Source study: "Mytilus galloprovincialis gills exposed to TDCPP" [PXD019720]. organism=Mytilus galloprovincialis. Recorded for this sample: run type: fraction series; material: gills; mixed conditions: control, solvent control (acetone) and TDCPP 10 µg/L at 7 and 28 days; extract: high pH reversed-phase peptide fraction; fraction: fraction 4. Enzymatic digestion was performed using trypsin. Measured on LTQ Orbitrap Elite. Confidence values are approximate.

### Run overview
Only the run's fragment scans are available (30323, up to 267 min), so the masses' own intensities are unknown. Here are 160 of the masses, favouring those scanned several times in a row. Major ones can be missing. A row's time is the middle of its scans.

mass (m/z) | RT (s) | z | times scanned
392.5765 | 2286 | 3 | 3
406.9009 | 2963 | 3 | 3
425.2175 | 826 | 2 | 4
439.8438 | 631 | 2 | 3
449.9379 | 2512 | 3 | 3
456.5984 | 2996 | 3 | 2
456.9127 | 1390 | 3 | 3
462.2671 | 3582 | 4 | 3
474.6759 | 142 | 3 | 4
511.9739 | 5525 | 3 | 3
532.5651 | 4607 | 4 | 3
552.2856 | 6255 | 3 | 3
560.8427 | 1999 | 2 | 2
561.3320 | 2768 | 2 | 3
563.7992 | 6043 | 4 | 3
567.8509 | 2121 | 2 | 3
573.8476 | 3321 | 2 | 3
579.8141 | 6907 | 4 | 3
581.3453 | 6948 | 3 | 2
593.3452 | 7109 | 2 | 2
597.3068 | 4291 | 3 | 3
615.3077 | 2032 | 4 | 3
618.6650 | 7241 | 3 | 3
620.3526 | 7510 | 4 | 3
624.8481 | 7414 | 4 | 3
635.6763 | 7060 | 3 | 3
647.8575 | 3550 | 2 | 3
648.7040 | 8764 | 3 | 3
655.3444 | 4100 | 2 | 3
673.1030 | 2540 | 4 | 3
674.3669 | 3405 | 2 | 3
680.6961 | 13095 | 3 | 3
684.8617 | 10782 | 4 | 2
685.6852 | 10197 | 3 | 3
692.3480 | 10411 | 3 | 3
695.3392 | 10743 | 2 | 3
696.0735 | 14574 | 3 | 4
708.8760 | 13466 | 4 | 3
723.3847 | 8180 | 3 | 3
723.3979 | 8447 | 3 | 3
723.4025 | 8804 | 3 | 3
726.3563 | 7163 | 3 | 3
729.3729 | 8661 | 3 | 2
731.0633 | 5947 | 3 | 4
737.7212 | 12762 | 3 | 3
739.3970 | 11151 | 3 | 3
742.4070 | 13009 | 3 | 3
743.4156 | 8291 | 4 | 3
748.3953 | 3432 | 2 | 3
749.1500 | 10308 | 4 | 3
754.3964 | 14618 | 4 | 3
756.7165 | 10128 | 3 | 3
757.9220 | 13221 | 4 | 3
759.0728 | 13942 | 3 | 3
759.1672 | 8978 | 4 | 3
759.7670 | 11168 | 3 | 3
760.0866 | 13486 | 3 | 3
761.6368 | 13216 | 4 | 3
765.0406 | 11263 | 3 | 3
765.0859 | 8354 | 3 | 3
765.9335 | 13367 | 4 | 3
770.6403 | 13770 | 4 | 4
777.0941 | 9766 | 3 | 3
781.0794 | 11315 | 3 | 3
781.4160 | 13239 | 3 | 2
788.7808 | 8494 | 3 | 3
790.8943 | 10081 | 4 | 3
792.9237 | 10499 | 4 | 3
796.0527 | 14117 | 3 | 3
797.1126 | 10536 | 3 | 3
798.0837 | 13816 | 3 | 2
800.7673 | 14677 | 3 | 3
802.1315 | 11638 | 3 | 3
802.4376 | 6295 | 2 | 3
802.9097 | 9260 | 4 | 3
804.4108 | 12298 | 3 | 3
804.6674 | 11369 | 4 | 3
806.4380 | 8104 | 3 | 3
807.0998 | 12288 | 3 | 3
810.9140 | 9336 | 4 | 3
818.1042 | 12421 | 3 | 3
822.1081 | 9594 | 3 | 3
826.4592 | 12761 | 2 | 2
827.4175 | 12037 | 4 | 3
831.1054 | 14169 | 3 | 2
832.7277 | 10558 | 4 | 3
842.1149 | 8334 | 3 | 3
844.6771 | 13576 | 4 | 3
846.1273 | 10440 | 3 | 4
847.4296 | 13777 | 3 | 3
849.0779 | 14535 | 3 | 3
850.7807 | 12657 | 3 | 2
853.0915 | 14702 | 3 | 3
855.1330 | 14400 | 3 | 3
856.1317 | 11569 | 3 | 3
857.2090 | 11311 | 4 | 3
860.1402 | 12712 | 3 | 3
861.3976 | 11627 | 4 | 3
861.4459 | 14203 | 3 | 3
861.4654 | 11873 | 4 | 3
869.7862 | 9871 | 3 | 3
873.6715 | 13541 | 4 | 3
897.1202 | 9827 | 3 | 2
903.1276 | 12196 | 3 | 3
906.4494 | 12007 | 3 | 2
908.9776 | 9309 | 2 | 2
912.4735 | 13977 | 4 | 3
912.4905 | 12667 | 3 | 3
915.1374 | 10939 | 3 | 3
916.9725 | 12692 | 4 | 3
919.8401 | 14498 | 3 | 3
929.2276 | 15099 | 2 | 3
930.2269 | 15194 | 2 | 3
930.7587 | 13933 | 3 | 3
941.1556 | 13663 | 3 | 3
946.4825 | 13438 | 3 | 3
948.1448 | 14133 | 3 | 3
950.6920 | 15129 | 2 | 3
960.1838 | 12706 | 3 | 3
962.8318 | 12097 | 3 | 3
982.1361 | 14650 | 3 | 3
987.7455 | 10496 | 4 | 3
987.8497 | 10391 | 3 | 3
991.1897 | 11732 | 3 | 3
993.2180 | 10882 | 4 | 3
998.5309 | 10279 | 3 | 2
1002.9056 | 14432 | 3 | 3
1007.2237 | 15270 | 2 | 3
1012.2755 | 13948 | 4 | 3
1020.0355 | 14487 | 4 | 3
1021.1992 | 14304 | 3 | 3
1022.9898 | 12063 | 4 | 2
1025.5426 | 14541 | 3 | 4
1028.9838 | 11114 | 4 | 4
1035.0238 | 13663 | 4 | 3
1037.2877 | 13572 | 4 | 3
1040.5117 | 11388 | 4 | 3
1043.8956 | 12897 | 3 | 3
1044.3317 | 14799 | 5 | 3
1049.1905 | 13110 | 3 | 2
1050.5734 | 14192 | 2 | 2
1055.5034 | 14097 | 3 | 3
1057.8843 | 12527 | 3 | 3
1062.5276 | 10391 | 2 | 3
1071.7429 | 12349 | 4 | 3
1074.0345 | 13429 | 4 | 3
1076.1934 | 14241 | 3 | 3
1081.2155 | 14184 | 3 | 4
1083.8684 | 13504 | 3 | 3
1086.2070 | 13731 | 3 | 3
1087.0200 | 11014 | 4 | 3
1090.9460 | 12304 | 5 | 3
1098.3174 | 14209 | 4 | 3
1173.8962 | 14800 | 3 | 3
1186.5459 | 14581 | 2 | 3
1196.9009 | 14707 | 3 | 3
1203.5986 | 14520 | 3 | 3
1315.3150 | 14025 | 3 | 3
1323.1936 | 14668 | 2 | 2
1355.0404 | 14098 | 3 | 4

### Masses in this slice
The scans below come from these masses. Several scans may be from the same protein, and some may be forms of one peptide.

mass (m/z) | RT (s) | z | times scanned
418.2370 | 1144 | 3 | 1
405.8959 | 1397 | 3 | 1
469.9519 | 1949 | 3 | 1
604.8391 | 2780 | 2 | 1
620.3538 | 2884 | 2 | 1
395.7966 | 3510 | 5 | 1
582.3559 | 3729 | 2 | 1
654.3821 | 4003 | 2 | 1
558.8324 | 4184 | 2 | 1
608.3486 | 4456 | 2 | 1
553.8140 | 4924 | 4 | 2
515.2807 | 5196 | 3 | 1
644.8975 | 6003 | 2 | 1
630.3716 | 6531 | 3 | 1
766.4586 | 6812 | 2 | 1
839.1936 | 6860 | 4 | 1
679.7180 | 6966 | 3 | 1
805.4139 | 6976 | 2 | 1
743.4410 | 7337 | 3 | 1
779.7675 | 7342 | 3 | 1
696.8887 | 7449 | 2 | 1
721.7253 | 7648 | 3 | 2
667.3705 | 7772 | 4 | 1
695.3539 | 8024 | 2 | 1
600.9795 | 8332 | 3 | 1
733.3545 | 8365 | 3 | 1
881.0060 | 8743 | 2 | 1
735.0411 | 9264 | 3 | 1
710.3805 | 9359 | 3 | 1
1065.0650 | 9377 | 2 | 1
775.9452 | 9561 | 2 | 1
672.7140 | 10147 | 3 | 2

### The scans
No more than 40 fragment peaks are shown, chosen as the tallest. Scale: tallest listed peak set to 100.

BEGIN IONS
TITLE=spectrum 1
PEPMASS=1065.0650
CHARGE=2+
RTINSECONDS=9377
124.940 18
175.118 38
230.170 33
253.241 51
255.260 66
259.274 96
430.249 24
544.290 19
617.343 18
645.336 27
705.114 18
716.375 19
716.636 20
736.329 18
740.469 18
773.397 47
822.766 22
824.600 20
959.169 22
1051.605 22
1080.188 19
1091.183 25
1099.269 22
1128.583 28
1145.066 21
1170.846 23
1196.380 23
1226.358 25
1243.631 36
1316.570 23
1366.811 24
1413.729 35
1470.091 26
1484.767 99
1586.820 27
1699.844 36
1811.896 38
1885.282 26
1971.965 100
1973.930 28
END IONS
Peaks accounted for: y1 (175.118) | y11 (1243.631) | y13 (1413.729) | y14 (1484.767) | y16 (1699.844) | b2 (430.249) | b3 (544.290) | b4 (645.336) | b5 (716.375) | b6 (773.397) | b10 (1128.583) | y17-NH3 (1811.896) | a4 (617.343) | intact tag (230.170)
Call: [TMT6plex]-AENTAGLGQGWAIVEVER (probable, 90%)
From: Heparan sulfate proteoglycan 2 (Perlecan) (MGAL_10B011369, A0A8B6D4G6)

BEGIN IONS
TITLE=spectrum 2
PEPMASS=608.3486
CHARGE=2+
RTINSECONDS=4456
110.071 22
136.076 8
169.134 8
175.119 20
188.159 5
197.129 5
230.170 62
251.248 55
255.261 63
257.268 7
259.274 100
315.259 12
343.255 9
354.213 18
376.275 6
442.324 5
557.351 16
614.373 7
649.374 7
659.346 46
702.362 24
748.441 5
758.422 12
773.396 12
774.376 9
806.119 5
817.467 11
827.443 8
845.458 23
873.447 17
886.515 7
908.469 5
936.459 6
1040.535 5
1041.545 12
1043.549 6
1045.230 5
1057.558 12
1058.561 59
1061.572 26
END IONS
Peaks accounted for: y1 (175.119) | y7 (659.346) | y8 (774.376) | y9 (873.447) | b1 (343.255) | b2 (442.324) | b3 (557.351) | b4 (614.373) | b6 (758.422) | b7 (845.458) | y3-NH3 (354.213) | b7-H2O (827.443) | a1 (315.259) | a7 (817.467) | intact tag (230.170)
Call: [TMT6plex]-IVDGSGSPVR (confident, 99%)
From: Kynurenine formamidase (MGAL_10B070490, A0A8B6BMT2)

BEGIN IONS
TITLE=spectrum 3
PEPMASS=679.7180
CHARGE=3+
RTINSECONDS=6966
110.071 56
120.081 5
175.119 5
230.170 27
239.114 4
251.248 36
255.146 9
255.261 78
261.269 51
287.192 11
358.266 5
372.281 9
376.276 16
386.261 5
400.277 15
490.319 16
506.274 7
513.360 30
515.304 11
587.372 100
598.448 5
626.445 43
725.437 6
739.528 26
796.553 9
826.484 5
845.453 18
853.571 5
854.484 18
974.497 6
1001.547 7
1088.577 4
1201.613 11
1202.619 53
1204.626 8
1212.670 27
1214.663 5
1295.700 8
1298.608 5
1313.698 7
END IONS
Peaks accounted for: y1 (376.276) | y2 (490.319) | y3 (587.372) | y10 (1298.608) | b1 (287.192) | b2 (400.277) | b3 (513.360) | b4 (626.445) | b5 (739.528) | b6 (796.553) | b7 (853.571) | b10 (1212.670) | y1-H2O (358.266) | b11-H2O (1295.700) | a2 (372.281) | a4 (598.448) | internal TH (239.114) | immonium H (110.071) | intact tag (230.170)
Call: [TMT6plex]-GIILIGGEDDTHPNK[TMT6plex] (confident, 99%)
From: PITH domain-containing protein (MGAL_10B063824, A0A8B6E2U6)

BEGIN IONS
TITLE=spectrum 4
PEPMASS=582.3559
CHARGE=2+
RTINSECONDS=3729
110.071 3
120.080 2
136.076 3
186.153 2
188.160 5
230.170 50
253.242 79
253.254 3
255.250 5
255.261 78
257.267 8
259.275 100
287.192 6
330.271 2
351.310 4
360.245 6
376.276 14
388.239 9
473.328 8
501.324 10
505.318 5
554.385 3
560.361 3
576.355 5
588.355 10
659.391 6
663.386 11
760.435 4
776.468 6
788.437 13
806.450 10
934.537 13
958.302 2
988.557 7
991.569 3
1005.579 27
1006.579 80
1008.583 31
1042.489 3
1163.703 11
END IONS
Peaks accounted for: y1 (376.276) | y2 (505.318) | y3 (576.355) | y4 (663.386) | y5 (776.468) | b1 (287.192) | b2 (388.239) | b3 (501.324) | b4 (588.355) | b5 (659.391) | b6 (788.437) | a2 (360.245) | a3 (473.328) | a4 (560.361) | a6 (760.435) | prec (1163.703) | intact tag (230.170)
Call: [TMT6plex]-GTLSAEK[TMT6plex] (confident, 99%)
From: LRP2-binding protein (MGAL_10B073093, A0A8B6CET6)

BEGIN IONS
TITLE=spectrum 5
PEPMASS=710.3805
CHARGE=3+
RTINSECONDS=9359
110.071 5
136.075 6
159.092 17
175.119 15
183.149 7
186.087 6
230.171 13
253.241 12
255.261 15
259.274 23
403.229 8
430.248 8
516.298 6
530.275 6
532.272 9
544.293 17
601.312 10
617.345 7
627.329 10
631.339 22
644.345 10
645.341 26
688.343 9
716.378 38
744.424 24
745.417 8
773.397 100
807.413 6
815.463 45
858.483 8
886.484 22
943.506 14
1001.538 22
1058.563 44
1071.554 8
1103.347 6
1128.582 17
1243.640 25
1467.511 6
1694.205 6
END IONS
Same neutral mass as scan 1, at another charge and at about the same time. Recurring here: that scan's b2, b3, b4, b5, b6, b10, y1 and y11.
Peaks accounted for: y1 (175.119) | y3 (403.229) | y4 (532.272) | y5 (631.339) | y6 (744.424) | y7 (815.463) | y8 (1001.538) | y9 (1058.563) | y11 (1243.640) | b2 (430.248) | b3 (544.293) | b4 (645.341) | b5 (716.378) | b6 (773.397) | b7 (886.484) | b8 (943.506) | b9 (1071.554) | b10 (1128.582) | b4-H2O (627.329) | a3 (516.298) | a4 (617.345) | a7 (858.483) | internal GQ (186.087) | immonium W (159.092) | intact tag (230.171)
Call: [TMT6plex]-AENTAGLGQGWAIVEVER (confident, 99%)
From: Heparan sulfate proteoglycan 2 (Perlecan) (MGAL_10B011369, A0A8B6D4G6)

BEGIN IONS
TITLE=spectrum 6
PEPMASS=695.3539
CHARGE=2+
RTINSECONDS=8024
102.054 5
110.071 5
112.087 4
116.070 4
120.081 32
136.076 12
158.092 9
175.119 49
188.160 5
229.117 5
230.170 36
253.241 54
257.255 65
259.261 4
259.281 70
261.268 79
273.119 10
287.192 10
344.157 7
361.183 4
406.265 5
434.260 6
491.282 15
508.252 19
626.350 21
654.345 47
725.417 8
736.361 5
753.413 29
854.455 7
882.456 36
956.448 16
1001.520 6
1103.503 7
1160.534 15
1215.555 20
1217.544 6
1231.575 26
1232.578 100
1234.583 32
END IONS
Peaks accounted for: y1 (175.119) | y3 (361.183) | y4 (508.252) | y6 (736.361) | y8 (956.448) | b1 (287.192) | b2 (434.260) | b3 (491.282) | b4 (654.345) | b5 (753.413) | b6 (882.456) | y1-NH3 (158.092) | y2-NH3 (273.119) | y3-NH3 (344.157) | a2 (406.265) | a4 (626.350) | a5 (725.417) | a6 (854.455) | immonium E (102.054) | immonium R-NH3 (112.087) | immonium F (120.081) | immonium Y (136.076) | intact tag (230.170)
Call: [TMT6plex]-GFGYVEFADR (confident, 99%)
From: Translation initiation factor 4B (MGAL_10B052296, A0A8B6EXI2)

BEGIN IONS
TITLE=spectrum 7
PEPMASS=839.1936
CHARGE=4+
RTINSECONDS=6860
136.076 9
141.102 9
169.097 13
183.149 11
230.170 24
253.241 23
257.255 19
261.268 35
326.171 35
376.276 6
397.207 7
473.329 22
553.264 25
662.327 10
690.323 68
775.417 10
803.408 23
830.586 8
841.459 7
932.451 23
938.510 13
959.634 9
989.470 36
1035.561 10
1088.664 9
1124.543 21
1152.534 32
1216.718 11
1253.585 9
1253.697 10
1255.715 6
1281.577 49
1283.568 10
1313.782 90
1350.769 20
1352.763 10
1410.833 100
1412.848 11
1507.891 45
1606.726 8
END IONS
Peaks accounted for: y1 (376.276) | y2 (473.329) | y3 (830.586) | y4 (959.634) | y5 (1088.664) | y7 (1313.782) | y8 (1410.833) | y9 (1507.891) | b2 (553.264) | b3 (690.323) | b4 (803.408) | b5 (932.451) | b6 (989.470) | b7 (1152.534) | b8 (1281.577) | b11 (1606.726) | b20-NH3 2+ (1253.585) | a3 (662.327) | a4 (775.417) | a7 (1124.543) | internal AP-CO (141.102) | internal AP (169.097) | internal PLD (326.171) | internal PLDA (397.207) | internal PQEEK[TMT6plex] (841.459) | internal PPQEEK[TMT6plex] (938.510) | immonium Y (136.076) | intact tag (230.170)
Call: [TMT6plex]-YC[Carbamidomethyl]HLEGYEPLDAPAPPPQEEK[TMT6plex]PK[TMT6plex] selected as M+1 (confident, 99%)
From: Uncharacterized protein (MGAL_10B015569, A0A8B6ES39)

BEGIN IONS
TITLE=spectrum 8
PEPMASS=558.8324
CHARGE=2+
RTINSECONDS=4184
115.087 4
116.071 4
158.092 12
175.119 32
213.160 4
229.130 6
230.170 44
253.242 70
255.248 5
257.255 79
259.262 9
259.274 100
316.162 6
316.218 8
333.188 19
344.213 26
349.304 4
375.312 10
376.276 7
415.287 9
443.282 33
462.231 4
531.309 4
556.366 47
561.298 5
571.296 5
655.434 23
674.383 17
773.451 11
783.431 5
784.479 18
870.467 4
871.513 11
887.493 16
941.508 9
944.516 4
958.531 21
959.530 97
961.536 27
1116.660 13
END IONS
Peaks accounted for: y1 (175.119) | y3 (333.188) | y4 (462.231) | y5 (561.298) | y6 (674.383) | y7 (773.451) | b1 (344.213) | b2 (443.282) | b3 (556.366) | b4 (655.434) | b5 (784.479) | b6 (871.513) | y1-NH3 (158.092) | y2-NH3 (229.130) | y3-NH3 (316.162) | a1 (316.218) | a2 (415.287) | prec (1116.660) | intact tag (230.170)
Call: [TMT6plex]-NVLVESAR (confident, 99%)
From: Uncharacterized protein (MGAL_10B026695, A0A8B6EWP1)

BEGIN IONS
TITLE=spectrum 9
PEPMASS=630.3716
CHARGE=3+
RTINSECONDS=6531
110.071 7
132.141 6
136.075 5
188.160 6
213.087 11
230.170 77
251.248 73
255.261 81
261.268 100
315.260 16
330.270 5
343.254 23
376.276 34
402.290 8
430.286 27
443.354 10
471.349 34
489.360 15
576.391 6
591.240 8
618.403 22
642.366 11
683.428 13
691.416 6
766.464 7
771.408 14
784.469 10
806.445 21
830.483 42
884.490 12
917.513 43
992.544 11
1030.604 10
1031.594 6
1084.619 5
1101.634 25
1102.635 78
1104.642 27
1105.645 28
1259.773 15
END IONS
Peaks accounted for: y1 (376.276) | y2 (489.360) | y3 (576.391) | y4 (691.416) | y5 (806.445) | y7 (992.544) | b2 (471.349) | b4 (683.428) | b5 (784.469) | b5-H2O (766.464) | a1 (330.270) | a2 (443.354) | intact tag (230.170)
Call: K[TMT6plex]IPDTISVDDSIK[TMT6plex] (probable, 90%); else [TMT6plex]-KIPDTISVDDSIK[TMT6plex] (unlikely, 10%)
The doubt is over which residue is modified.
From: Cytochrome c oxidase subunit 5b (MGAL_10B081062, A0A8B6G281)

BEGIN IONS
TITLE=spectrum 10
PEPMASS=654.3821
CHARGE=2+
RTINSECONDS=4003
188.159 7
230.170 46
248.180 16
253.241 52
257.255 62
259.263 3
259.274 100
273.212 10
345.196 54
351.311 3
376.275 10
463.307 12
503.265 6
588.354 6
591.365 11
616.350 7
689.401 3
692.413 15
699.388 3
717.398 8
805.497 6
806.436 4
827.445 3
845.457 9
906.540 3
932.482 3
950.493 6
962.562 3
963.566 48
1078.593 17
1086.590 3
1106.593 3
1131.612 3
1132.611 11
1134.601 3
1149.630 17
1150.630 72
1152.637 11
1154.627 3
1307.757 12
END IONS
Peaks accounted for: y1 (376.275) | y3 (591.365) | y4 (692.413) | y5 (805.497) | y6 (906.540) | y7 (963.566) | b1 (345.196) | b3 (503.265) | b4 (616.350) | b5 (717.398) | b7 (932.482) | b5-H2O (699.388) | a4 (588.354) | a5 (689.401) | prec (1307.757) | intact tag (230.170)
Call: [TMT6plex]-DGTITNTK[TMT6plex] (unlikely, 35%); else [TMT6plex]-DGITTNTK[TMT6plex] (unlikely, 30%)
Two adjacent residues could be the other way round.

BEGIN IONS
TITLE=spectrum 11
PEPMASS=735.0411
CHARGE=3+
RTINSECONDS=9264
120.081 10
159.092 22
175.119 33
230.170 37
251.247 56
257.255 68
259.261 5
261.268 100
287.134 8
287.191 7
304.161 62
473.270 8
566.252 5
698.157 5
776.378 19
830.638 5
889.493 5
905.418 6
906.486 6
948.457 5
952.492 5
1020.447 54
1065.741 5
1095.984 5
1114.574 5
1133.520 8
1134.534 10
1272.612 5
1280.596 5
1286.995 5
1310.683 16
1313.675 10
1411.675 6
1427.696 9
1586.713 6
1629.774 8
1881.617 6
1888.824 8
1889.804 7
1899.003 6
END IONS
Peaks accounted for: y1 (175.119) | y2 (304.161) | y4 (566.252) | b1 (287.191) | b2 (473.270) | b5 (776.378) | b6 (905.418) | b7 (1020.447) | b8 (1133.520) | b9 (1280.596) | y2-NH3 (287.134) | y5-NH3 (906.486) | immonium F (120.081) | immonium W (159.092) | intact tag (230.170)
Call: [TMT6plex]-GWTSDEDLFK[TMT6plex]FDER (confident, 99%)
From: NAD(P)H oxidase (H2O2-forming) (MGAL_10B003361, A0A8B6EV54)

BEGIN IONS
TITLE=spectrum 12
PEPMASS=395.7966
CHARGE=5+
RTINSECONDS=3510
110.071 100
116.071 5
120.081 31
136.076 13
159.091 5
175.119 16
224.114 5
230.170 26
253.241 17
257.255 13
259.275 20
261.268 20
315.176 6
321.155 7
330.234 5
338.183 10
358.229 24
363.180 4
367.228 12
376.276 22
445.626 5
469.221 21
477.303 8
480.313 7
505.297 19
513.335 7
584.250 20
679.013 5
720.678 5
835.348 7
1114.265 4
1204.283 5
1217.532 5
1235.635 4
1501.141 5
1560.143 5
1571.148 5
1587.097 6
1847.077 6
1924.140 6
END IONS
Peaks accounted for: y1 (175.119) | y2 (338.183) | y3 (469.221) | y4 (584.250) | y7 (835.348) | b1 (358.229) | b2 (505.297) | y2-NH3 (321.155) | a1 (330.234) | a2 (477.303) | immonium H (110.071) | immonium F (120.081) | immonium Y (136.076) | intact tag (230.170)
Call: [TMT6plex]-QFHLNRN[Deamidated]GGHDMYR (likely, 75%); else [TMT6plex]-QFHLN[Deamidated]RNGGHDMYR (unlikely, 10%)
From: Uncharacterized protein (MGAL_10B030133, A0A8B6GHG6)

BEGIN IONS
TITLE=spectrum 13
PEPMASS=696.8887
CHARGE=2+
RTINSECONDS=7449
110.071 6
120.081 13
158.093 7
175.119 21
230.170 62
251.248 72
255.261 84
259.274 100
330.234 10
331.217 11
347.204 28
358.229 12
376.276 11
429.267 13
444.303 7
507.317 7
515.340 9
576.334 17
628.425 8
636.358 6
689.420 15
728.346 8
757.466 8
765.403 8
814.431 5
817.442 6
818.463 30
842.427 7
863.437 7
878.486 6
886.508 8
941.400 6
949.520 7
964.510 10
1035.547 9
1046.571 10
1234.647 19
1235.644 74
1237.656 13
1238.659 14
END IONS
Peaks accounted for: y1 (175.119) | y3 (347.204) | y7 (817.442) | y8 (964.510) | y9 (1035.547) | b1 (358.229) | b2 (429.267) | b3 (576.334) | b4 (689.420) | b5 (818.463) | b7 (1046.571) | y1-NH3 (158.093) | a1 (330.234) | immonium F (120.081) | intact tag (230.170)
Call: [TMT6plex]-QAFLEIDATR (confident, 99%)
From: EF-hand domain-containing protein (MGAL_10B021726, A0A8B6FAA7)

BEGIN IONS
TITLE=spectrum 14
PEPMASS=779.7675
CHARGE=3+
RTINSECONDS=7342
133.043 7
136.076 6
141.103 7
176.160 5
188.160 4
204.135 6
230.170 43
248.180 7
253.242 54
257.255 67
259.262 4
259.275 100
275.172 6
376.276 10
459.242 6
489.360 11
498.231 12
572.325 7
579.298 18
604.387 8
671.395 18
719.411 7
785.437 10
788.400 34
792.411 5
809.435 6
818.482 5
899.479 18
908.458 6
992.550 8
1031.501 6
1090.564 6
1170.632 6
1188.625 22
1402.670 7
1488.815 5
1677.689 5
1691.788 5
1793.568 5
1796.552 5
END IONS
Peaks accounted for: y1 (376.276) | y2 (489.360) | y3 (604.387) | y4 (719.411) | y5 (818.482) | y9 (1188.625) | b3 (579.298) | b5 (792.411) | intact tag (230.170)
Call: [TMT6plex]-SFDVNK[TMT6plex]PGSEVDDLK[TMT6plex] (confident, 99%)
From: protein-synthesizing GTPase (MGAL_10B062823, A0A8B6F9L7)

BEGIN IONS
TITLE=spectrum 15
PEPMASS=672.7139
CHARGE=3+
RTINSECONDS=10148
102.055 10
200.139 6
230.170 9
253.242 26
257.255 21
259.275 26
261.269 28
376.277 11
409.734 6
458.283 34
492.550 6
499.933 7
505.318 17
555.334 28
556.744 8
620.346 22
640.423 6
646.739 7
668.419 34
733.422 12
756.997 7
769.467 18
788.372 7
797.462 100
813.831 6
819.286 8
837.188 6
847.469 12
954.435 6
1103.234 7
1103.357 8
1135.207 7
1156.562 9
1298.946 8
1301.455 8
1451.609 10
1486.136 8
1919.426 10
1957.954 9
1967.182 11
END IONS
Peaks accounted for: y1 (376.277) | y2 (505.318) | y3 (620.346) | y5 (847.469) | b2 (458.283) | b3 (555.334) | b4 (668.419) | b5 (797.462) | a4 (640.423) | a5 (769.467) | immonium E (102.055) | intact tag (230.170)
Call: [TMT6plex]-LDPLEISTANLDEK[TMT6plex] (confident, 99%)
From: 2-oxoglutarate dehydrogenase, mitochondrial (MGAL_10B090584, A0A8B6CYF0)

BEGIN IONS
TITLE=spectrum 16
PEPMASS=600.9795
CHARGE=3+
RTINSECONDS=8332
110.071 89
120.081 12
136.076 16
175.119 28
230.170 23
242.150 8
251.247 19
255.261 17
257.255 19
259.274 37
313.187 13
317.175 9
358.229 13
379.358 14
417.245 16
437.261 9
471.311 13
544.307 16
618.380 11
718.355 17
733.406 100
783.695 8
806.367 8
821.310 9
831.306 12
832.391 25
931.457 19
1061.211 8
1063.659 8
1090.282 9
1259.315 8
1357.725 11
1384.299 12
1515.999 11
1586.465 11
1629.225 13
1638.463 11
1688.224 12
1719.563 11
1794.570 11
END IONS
Peaks accounted for: none made
Call: not identified

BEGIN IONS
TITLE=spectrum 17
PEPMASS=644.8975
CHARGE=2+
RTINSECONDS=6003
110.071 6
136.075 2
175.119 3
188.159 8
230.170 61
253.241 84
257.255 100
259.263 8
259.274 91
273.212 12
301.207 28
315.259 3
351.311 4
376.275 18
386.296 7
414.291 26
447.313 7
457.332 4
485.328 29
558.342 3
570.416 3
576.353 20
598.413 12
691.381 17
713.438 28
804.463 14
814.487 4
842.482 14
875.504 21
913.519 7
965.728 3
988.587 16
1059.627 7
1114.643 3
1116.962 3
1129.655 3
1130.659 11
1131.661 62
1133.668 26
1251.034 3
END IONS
Peaks accounted for: y1 (376.275) | y2 (447.313) | y3 (576.353) | y4 (691.381) | y5 (804.463) | y6 (875.504) | y7 (988.587) | b1 (301.207) | b2 (414.291) | b3 (485.328) | b4 (598.413) | b5 (713.438) | b6 (842.482) | b7 (913.519) | y3-H2O (558.342) | a1 (273.212) | a2 (386.296) | a3 (457.332) | a4 (570.416) | a6 (814.487) | intact tag (230.170)
Call: [TMT6plex]-ALAIDEAK[TMT6plex] (confident, 99%)
From: 17-beta-hydroxysteroid dehydrogenase 14 (MGAL_10B082407, A0A8B6G2R8)

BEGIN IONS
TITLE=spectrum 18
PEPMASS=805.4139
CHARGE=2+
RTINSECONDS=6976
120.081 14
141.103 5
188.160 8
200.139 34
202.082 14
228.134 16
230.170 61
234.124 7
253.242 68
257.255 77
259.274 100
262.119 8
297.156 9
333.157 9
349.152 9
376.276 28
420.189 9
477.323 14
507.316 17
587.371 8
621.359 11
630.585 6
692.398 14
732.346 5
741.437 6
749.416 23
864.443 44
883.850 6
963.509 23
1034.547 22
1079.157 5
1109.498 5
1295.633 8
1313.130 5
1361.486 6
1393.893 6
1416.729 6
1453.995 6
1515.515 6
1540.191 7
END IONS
Peaks accounted for: y1 (376.276) | y2 (507.316) | y3 (621.359) | y4 (692.398) | y5 (749.416) | y6 (864.443) | y7 (963.509) | y8 (1034.547) | b2 (228.134) | b3-H2O (297.156) | a2 (200.139) | internal NFA (333.157) | internal SNF (349.152) | internal SNFA (420.189) | immonium F (120.081) | intact tag (230.170)
Call: NLSNFAVDGANMK[TMT6plex] (confident, 99%)
From: Uncharacterized protein (MGAL_10B026695, A0A8B6EWP1)

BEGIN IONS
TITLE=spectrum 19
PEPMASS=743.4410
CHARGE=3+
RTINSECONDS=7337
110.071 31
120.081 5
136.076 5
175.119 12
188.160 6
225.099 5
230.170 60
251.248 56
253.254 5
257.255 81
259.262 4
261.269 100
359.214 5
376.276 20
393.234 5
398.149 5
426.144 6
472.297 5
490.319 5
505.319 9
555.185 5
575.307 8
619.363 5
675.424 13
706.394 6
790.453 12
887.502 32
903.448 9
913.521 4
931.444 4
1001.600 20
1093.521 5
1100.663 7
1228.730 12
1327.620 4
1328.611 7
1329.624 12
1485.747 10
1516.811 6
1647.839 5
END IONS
Peaks accounted for: y1 (376.276) | y2 (505.319) | y4 (675.424) | y5 (790.453) | y6 (887.502) | b5 (1001.600) | b6 (1100.663) | b7 (1228.730) | intact tag (230.170)
Call: [TMT6plex]-GK[TMT6plex]VEEVQLPDGIEK[TMT6plex] (confident, 99%)
From: type I protein arginine methyltransferase (MGAL_10B094014, A0A8B6E7Z6)

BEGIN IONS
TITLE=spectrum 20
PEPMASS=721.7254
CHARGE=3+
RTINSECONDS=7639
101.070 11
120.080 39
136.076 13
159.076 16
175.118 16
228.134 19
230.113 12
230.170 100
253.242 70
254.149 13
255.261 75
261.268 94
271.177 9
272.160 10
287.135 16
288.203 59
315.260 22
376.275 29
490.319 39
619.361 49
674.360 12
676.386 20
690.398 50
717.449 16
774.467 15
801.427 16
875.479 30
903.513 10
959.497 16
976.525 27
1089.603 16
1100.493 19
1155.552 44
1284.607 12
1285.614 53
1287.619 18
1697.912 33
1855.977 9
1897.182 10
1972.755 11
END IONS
Peaks accounted for: y1 (376.275) | y2 (490.319) | y3 (619.361) | y4 (690.398) | y6 (875.479) | y7 (976.525) | y8 (1089.603) | b2 (228.134) | y5-NH3 (801.427) | y7-NH3 (959.497) | a3 (271.177) | internal ASL-H2O (254.149) | internal ASL (272.160) | internal QAS (287.135) | immonium Q (101.070) | immonium F (120.080) | intact tag (230.170)
Call: VQASLAANTFAITGQAENK[TMT6plex] (probable, 90%)
From: Transcription factor BTF3 (MGAL_10B036827, A0A8B6DZY1)

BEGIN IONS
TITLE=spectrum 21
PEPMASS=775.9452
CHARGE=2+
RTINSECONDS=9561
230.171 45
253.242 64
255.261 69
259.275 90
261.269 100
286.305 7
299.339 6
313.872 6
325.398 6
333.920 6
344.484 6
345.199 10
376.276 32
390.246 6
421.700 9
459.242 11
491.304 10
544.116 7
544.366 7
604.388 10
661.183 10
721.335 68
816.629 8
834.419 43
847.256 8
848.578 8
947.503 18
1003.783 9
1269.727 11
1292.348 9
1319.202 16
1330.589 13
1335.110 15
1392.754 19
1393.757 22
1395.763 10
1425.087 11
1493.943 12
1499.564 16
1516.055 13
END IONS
Peaks accounted for: y1 (376.276) | y2 (491.304) | y3 (604.388) | b1 (345.199) | b2 (459.242) | b4 (721.335) | b5 (834.419) | b6 (947.503) | intact tag (230.171)
Call: [TMT6plex]-DNFDLIIDK[TMT6plex] (confident, 99%)
From: GPR158/179 extracellular domain-containing protein (MGAL_10B008143, A0A8B6F1F9)

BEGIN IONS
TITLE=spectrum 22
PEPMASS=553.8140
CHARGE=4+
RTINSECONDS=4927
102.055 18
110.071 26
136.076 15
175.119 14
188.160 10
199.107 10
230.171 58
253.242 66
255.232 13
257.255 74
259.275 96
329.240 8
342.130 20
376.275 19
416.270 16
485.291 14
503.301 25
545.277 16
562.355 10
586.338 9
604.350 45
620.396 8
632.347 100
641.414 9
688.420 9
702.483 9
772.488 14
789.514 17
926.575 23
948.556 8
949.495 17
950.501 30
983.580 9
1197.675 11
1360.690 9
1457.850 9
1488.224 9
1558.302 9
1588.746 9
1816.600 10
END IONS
Peaks accounted for: y1 (175.119) | y4 (702.483) | y5 (789.514) | y6 (926.575) | y9 2+ (620.396) | b1 (329.240) | b2 (416.270) | b3 (503.301) | b4 (632.347) | y5-NH3 (772.488) | b3-H2O (485.291) | a4 (604.350) | internal PED (342.130) | immonium E (102.055) | immonium H (110.071) | intact tag (230.171)
Call: [TMT6plex]-VSSEPEDVTIHSGLK[TMT6plex]R (confident, 99%)
From: 2-oxoglutarate dehydrogenase, mitochondrial (MGAL_10B090584, A0A8B6CYF0)

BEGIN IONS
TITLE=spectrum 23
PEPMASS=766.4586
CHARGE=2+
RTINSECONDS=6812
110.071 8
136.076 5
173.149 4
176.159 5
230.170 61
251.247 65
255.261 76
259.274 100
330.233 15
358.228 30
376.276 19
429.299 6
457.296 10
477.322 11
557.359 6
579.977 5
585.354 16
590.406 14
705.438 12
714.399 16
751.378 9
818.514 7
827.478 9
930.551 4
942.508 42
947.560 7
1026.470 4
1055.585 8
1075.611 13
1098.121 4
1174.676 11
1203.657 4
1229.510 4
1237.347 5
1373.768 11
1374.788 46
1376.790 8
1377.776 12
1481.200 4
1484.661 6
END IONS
Peaks accounted for: y1 (376.276) | y2 (477.322) | y3 (590.406) | y4 (705.438) | y5 (818.514) | y6 (947.560) | y7 (1075.611) | y8 (1174.676) | b1 (358.228) | b2 (457.296) | b3 (585.354) | b4 (714.399) | b5 (827.478) | b6 (942.508) | b7 (1055.585) | a1 (330.233) | a2 (429.299) | a3 (557.359) | intact tag (230.170)
Call: [TMT6plex]-QVQELDLTK[TMT6plex] (confident, 99%)
From: Ubiquitin-like domain-containing protein (MGAL_10B066642, A0A8B6GIZ8)

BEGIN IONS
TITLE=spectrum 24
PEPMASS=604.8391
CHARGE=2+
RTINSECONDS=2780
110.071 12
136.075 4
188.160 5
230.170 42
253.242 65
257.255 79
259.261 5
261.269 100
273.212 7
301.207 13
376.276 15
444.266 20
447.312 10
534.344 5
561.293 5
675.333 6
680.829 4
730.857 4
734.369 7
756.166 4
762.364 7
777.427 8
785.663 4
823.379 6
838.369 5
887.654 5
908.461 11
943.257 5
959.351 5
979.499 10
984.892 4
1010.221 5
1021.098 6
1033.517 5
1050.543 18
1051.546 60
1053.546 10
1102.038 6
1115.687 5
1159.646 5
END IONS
Peaks accounted for: y1 (376.276) | y2 (447.312) | y3 (534.344) | y5 (777.427) | y6 (908.461) | b1 (301.207) | b3 (561.293) | b4 (675.333) | b5 (762.364) | a1 (273.212) | a5 (734.369) | intact tag (230.170)
Call: [TMT6plex]-AMENSAK[TMT6plex] (probable, 90%)
From: TRIM56 (MGAL_10B060186, A0A8B6C408)

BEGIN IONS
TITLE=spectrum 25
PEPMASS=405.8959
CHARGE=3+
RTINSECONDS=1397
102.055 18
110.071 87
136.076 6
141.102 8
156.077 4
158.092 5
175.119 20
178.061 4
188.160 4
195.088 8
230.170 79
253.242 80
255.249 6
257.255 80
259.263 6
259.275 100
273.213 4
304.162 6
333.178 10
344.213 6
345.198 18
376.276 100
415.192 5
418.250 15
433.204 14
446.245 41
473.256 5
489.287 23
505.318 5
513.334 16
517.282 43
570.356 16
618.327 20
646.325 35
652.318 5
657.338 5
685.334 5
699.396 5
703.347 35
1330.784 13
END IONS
Peaks accounted for: y1 (376.276) | y2 (513.334) | y3 (570.356) | y4 (699.396) | b1 (345.198) | b2 (446.245) | b3 (517.282) | b4 (646.325) | b5 (703.347) | b5-H2O (685.334) | a2 (418.250) | a3 (489.287) | a4 (618.327) | internal GH (195.088) | immonium E (102.055) | immonium H (110.071) | intact tag (230.170)
Call: [TMT6plex]-DTAEGHK[TMT6plex] (probable, 95%)
From: EF-hand domain-containing protein (MGAL_10B021726, A0A8B6FAA7)

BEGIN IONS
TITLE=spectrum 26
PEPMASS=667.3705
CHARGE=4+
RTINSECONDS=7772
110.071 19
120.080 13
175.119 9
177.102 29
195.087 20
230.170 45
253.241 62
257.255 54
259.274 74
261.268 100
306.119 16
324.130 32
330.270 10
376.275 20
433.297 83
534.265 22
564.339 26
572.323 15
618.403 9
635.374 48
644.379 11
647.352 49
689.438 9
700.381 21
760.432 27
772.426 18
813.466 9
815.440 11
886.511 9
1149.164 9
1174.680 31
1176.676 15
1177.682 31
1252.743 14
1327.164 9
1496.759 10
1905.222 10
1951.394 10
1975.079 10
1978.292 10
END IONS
Peaks accounted for: none made
Call: no reliable match

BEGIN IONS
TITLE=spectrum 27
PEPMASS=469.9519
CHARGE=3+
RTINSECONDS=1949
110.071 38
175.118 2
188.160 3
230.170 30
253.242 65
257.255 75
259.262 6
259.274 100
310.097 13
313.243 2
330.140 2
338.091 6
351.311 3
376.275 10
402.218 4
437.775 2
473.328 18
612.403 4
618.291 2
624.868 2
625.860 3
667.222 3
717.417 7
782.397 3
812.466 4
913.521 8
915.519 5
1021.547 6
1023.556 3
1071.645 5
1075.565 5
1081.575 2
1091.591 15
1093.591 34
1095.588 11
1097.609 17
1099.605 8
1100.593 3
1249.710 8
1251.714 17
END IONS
Peaks accounted for: y1 (376.275) | b2 (402.218) | b4 (618.291) | intact tag (230.170)
Call: [TMT6plex]-GDSEGK[TMT6plex]K[TMT6plex] (probable, 90%)
From: 2-oxoglutarate dehydrogenase, mitochondrial (MGAL_10B090584, A0A8B6CYF0)

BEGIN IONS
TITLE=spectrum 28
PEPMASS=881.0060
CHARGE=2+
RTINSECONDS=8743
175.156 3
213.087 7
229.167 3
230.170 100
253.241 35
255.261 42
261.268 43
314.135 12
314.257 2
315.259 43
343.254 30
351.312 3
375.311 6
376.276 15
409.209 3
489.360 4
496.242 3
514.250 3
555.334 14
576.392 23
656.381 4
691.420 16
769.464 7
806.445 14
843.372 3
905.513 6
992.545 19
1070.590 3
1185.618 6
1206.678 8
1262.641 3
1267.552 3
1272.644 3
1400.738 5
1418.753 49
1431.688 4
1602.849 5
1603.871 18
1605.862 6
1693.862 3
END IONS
Relative to scan 9, this peptide measures about 128.10 Da lighter. The peaks in common include scan 9's y1, y2, y3, y4, y5 and y7. Moved by the same mass: scan 9's b2 to 343.254 (b1 here), b4 to 555.334 (b3 here), b5 to 656.381 (b4 here).
Peaks accounted for: y1 (376.276) | y2 (489.360) | y3 (576.392) | y4 (691.420) | y5 (806.445) | y6 (905.513) | y7 (992.545) | y9 (1206.678) | y11 (1418.753) | b1 (343.254) | b3 (555.334) | b4 (656.381) | b5 (769.464) | b8 (1070.590) | b9 (1185.618) | b10 (1272.644) | y11-H2O (1400.738) | a1 (315.259) | internal PD (213.087) | internal PDT (314.135) | internal PDTIS (514.250) | intact tag (230.170)
Call: [TMT6plex]-IPDTISVDDSIK[TMT6plex] (confident, 99%)
From: Cytochrome c oxidase subunit 5b (MGAL_10B081062, A0A8B6G281)

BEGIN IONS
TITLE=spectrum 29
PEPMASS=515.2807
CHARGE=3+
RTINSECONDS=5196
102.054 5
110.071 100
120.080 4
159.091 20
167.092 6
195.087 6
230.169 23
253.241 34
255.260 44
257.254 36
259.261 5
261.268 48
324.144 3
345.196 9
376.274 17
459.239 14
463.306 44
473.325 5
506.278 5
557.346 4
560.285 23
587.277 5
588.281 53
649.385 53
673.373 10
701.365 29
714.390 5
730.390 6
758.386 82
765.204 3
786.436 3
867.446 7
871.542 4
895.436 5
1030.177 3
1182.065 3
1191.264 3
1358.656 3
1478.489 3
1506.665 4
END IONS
Peaks accounted for: y1 (376.274) | y2 (463.306) | y3 (649.385) | y4 (786.436) | b1 (345.196) | b2 (459.239) | b3 (588.281) | b4 (701.365) | b5 (758.386) | b6 (895.436) | a3 (560.285) | a4 (673.373) | a5 (730.390) | a6 (867.446) | internal GH-CO (167.092) | internal GH (195.087) | internal HW (324.144) | immonium E (102.054) | immonium H (110.071) | immonium W (159.091) | intact tag (230.169)
Call: [TMT6plex]-DNELGHWSK[TMT6plex] (confident, 99%)
From: Cytochrome c oxidase subunit 5b (MGAL_10B081062, A0A8B6G281)

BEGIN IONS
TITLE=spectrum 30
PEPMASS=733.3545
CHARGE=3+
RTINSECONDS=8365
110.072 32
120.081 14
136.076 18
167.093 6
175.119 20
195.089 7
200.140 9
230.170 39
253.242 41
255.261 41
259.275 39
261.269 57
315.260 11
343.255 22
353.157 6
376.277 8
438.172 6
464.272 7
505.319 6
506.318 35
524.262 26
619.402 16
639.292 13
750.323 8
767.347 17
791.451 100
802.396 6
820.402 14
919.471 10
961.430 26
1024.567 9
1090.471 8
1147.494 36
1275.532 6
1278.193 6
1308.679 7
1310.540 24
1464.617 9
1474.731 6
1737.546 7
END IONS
Peaks accounted for: y1 (175.119) | y3 (524.262) | y4 (639.292) | y5 (767.347) | y7 (961.430) | y8 (1090.471) | y9 (1147.494) | b1 (343.255) | b2 (506.318) | b3 (619.402) | b5 (791.451) | y5-NH3 (750.323) | a1 (315.260) | internal GH-CO (167.093) | internal GH (195.089) | internal GHQD (438.172) | immonium H (110.072) | immonium Y (136.076) | intact tag (230.170)
Call: [TMT6plex]-LYLDGPYGEGHQDWYR (confident, 99%)
From: NAD(P)H oxidase (H2O2-forming) (MGAL_10B003361, A0A8B6EV54)

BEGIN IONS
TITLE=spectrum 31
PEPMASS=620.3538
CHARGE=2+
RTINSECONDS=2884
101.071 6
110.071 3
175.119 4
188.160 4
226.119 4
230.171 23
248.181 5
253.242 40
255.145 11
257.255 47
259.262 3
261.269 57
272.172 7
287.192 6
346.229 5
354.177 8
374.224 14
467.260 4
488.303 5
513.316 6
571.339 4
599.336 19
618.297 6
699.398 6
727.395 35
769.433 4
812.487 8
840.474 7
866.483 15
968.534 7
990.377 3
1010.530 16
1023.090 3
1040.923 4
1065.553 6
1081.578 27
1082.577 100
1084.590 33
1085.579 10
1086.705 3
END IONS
Peaks accounted for: y1 (175.119) | y2 (272.172) | y4 (513.316) | y6 (769.433) | y7 (866.483) | b1 (287.192) | b2 (374.224) | b4 (599.336) | b5 (727.395) | b6 (840.474) | b7 (968.534) | y2-NH3 (255.145) | a2 (346.229) | a4 (571.339) | a5 (699.398) | a6 (812.487) | internal PQQ (354.177) | internal PQQL (467.260) | immonium Q (101.071) | intact tag (230.171)
Call: [TMT6plex]-GSPQQLQPR (confident, 99%)
From: Nuclear factor NF-kappa-B p105 subunit (MGAL_10B094144, A0A8B6CIP6)

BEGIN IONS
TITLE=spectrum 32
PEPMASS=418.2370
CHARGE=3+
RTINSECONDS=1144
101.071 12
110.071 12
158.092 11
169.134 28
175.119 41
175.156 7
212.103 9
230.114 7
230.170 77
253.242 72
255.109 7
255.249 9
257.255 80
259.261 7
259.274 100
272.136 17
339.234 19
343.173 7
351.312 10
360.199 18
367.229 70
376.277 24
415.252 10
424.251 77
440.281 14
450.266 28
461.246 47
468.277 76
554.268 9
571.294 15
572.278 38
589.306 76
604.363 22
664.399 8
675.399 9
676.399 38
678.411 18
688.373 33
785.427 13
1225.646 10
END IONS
Peaks accounted for: y1 (175.119) | y3 (360.199) | y4 (461.246) | y5 (589.306) | y6 (688.373) | y7 (785.427) | b1 (367.229) | b2 (468.277) | b4 (664.399) | y1-NH3 (158.092) | y2-NH3 (272.136) | y3-NH3 (343.173) | y5-H2O (571.294) | y5-NH3 (572.278) | b2-H2O (450.266) | a1 (339.234) | a2 (440.281) | internal QT-H2O (212.103) | internal QT (230.114) | immonium Q (101.071) | immonium H (110.071) | intact tag (230.170)
Call: [TMT6plex]-HTPVQTANR (confident, 99%)
From: Uncharacterized protein (MGAL_10B021065, A0A8B6C2X9)

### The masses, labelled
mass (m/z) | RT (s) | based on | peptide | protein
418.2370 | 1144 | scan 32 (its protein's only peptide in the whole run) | [TMT6plex]-HTPVQTANR | Uncharacterized protein (A0A8B6C2X9) (rests on one peptide)
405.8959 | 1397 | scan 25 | [TMT6plex]-DTAEGHK[TMT6plex] | EF-hand domain-containing protein (A0A8B6FAA7)
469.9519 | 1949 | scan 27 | [TMT6plex]-GDSEGK[TMT6plex]K[TMT6plex] | 2-oxoglutarate dehydrogenase, mitochondrial (A0A8B6CYF0)
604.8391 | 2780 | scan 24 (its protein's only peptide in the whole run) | [TMT6plex]-AMENSAK[TMT6plex] | TRIM56 (A0A8B6C408) (rests on one peptide)
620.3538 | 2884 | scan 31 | [TMT6plex]-GSPQQLQPR | Nuclear factor NF-kappa-B p105 subunit (A0A8B6CIP6)
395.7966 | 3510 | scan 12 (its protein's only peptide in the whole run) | [TMT6plex]-QFHLNRN[Deamidated]GGHDMYR (uncertain) | Uncharacterized protein (A0A8B6GHG6) (rests on one peptide)
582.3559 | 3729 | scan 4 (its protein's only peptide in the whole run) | [TMT6plex]-GTLSAEK[TMT6plex] | LRP2-binding protein (A0A8B6CET6) (rests on one peptide)
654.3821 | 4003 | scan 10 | [TMT6plex]-DGTITNTK[TMT6plex] (only a guess) | -
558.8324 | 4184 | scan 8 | [TMT6plex]-NVLVESAR | Uncharacterized protein (A0A8B6EWP1)
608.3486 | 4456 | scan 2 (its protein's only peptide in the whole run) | [TMT6plex]-IVDGSGSPVR | Kynurenine formamidase (A0A8B6BMT2) (rests on one peptide)
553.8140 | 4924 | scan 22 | [TMT6plex]-VSSEPEDVTIHSGLK[TMT6plex]R | 2-oxoglutarate dehydrogenase, mitochondrial (A0A8B6CYF0)
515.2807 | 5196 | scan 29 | [TMT6plex]-DNELGHWSK[TMT6plex] | Cytochrome c oxidase subunit 5b (A0A8B6G281)
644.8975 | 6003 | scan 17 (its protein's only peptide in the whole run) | [TMT6plex]-ALAIDEAK[TMT6plex] | 17-beta-hydroxysteroid dehydrogenase 14 (A0A8B6G2R8) (rests on one peptide)
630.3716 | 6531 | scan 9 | K[TMT6plex]IPDTISVDDSIK[TMT6plex] (site uncertain) | Cytochrome c oxidase subunit 5b (A0A8B6G281)
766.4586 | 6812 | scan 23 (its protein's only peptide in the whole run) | [TMT6plex]-QVQELDLTK[TMT6plex] | Ubiquitin-like domain-containing protein (A0A8B6GIZ8) (rests on one peptide)
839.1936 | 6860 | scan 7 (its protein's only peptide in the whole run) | [TMT6plex]-YC[Carbamidomethyl]HLEGYEPLDAPAPPPQEEK[TMT6plex]PK[TMT6plex] selected as M+1 | Uncharacterized protein (A0A8B6ES39) (rests on one peptide)
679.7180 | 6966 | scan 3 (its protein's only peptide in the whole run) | [TMT6plex]-GIILIGGEDDTHPNK[TMT6plex] | PITH domain-containing protein (A0A8B6E2U6) (rests on one peptide)
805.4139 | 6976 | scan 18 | NLSNFAVDGANMK[TMT6plex] | Uncharacterized protein (A0A8B6EWP1)
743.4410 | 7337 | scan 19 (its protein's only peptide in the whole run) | [TMT6plex]-GK[TMT6plex]VEEVQLPDGIEK[TMT6plex] | type I protein arginine methyltransferase (A0A8B6E7Z6) (rests on one peptide)
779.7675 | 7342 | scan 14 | [TMT6plex]-SFDVNK[TMT6plex]PGSEVDDLK[TMT6plex] | protein-synthesizing GTPase (A0A8B6F9L7)
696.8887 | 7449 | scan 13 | [TMT6plex]-QAFLEIDATR | EF-hand domain-containing protein (A0A8B6FAA7)
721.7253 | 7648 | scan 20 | VQASLAANTFAITGQAENK[TMT6plex] | Transcription factor BTF3 (A0A8B6DZY1)
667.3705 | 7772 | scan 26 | no label | -
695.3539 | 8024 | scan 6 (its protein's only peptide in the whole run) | [TMT6plex]-GFGYVEFADR | Translation initiation factor 4B (A0A8B6EXI2) (rests on one peptide)
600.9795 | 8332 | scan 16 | no label | -
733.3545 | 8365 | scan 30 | [TMT6plex]-LYLDGPYGEGHQDWYR | NAD(P)H oxidase (H2O2-forming) (A0A8B6EV54)
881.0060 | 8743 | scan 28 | [TMT6plex]-IPDTISVDDSIK[TMT6plex] | Cytochrome c oxidase subunit 5b (A0A8B6G281)
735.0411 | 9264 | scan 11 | [TMT6plex]-GWTSDEDLFK[TMT6plex]FDER | NAD(P)H oxidase (H2O2-forming) (A0A8B6EV54)
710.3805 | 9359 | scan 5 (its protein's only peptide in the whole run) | [TMT6plex]-AENTAGLGQGWAIVEVER | Heparan sulfate proteoglycan 2 (Perlecan) (A0A8B6D4G6) (rests on one peptide)
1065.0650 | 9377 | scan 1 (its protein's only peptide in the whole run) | [TMT6plex]-AENTAGLGQGWAIVEVER | Heparan sulfate proteoglycan 2 (Perlecan) (A0A8B6D4G6) (rests on one peptide)
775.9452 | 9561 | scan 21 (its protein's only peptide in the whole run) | [TMT6plex]-DNFDLIIDK[TMT6plex] | GPR158/179 extracellular domain-containing protein (A0A8B6F1F9) (rests on one peptide)
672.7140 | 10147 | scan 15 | [TMT6plex]-LDPLEISTANLDEK[TMT6plex] | 2-oxoglutarate dehydrogenase, mitochondrial (A0A8B6CYF0)

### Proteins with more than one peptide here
- Scans 8 and 18: 2 peptides of Uncharacterized protein (MGAL_10B026695, A0A8B6EWP1). These scans cover residues 92-99 and 130-142 of its 255 residues.
- Scans 9, 28 and 29: 3 peptides of Cytochrome c oxidase subunit 5b (MGAL_10B081062, A0A8B6G281). These scans cover residues 32-40 and 44-56 of its 146 residues.
- Scans 11 and 30: 2 peptides of NAD(P)H oxidase (H2O2-forming) (MGAL_10B003361, A0A8B6EV54). These scans cover residues 271-284 and 1309-1324 of its 1497 residues.
- Scans 13 and 25: 2 peptides of EF-hand domain-containing protein (MGAL_10B021726, A0A8B6FAA7). These scans cover residues 429-438 and 837-843 of its 1535 residues.
- Scans 15, 22 and 27: 3 peptides of 2-oxoglutarate dehydrogenase, mitochondrial (MGAL_10B090584, A0A8B6CYF0). These scans cover residues 127-140, 369-375 and 594-609 of its 993 residues.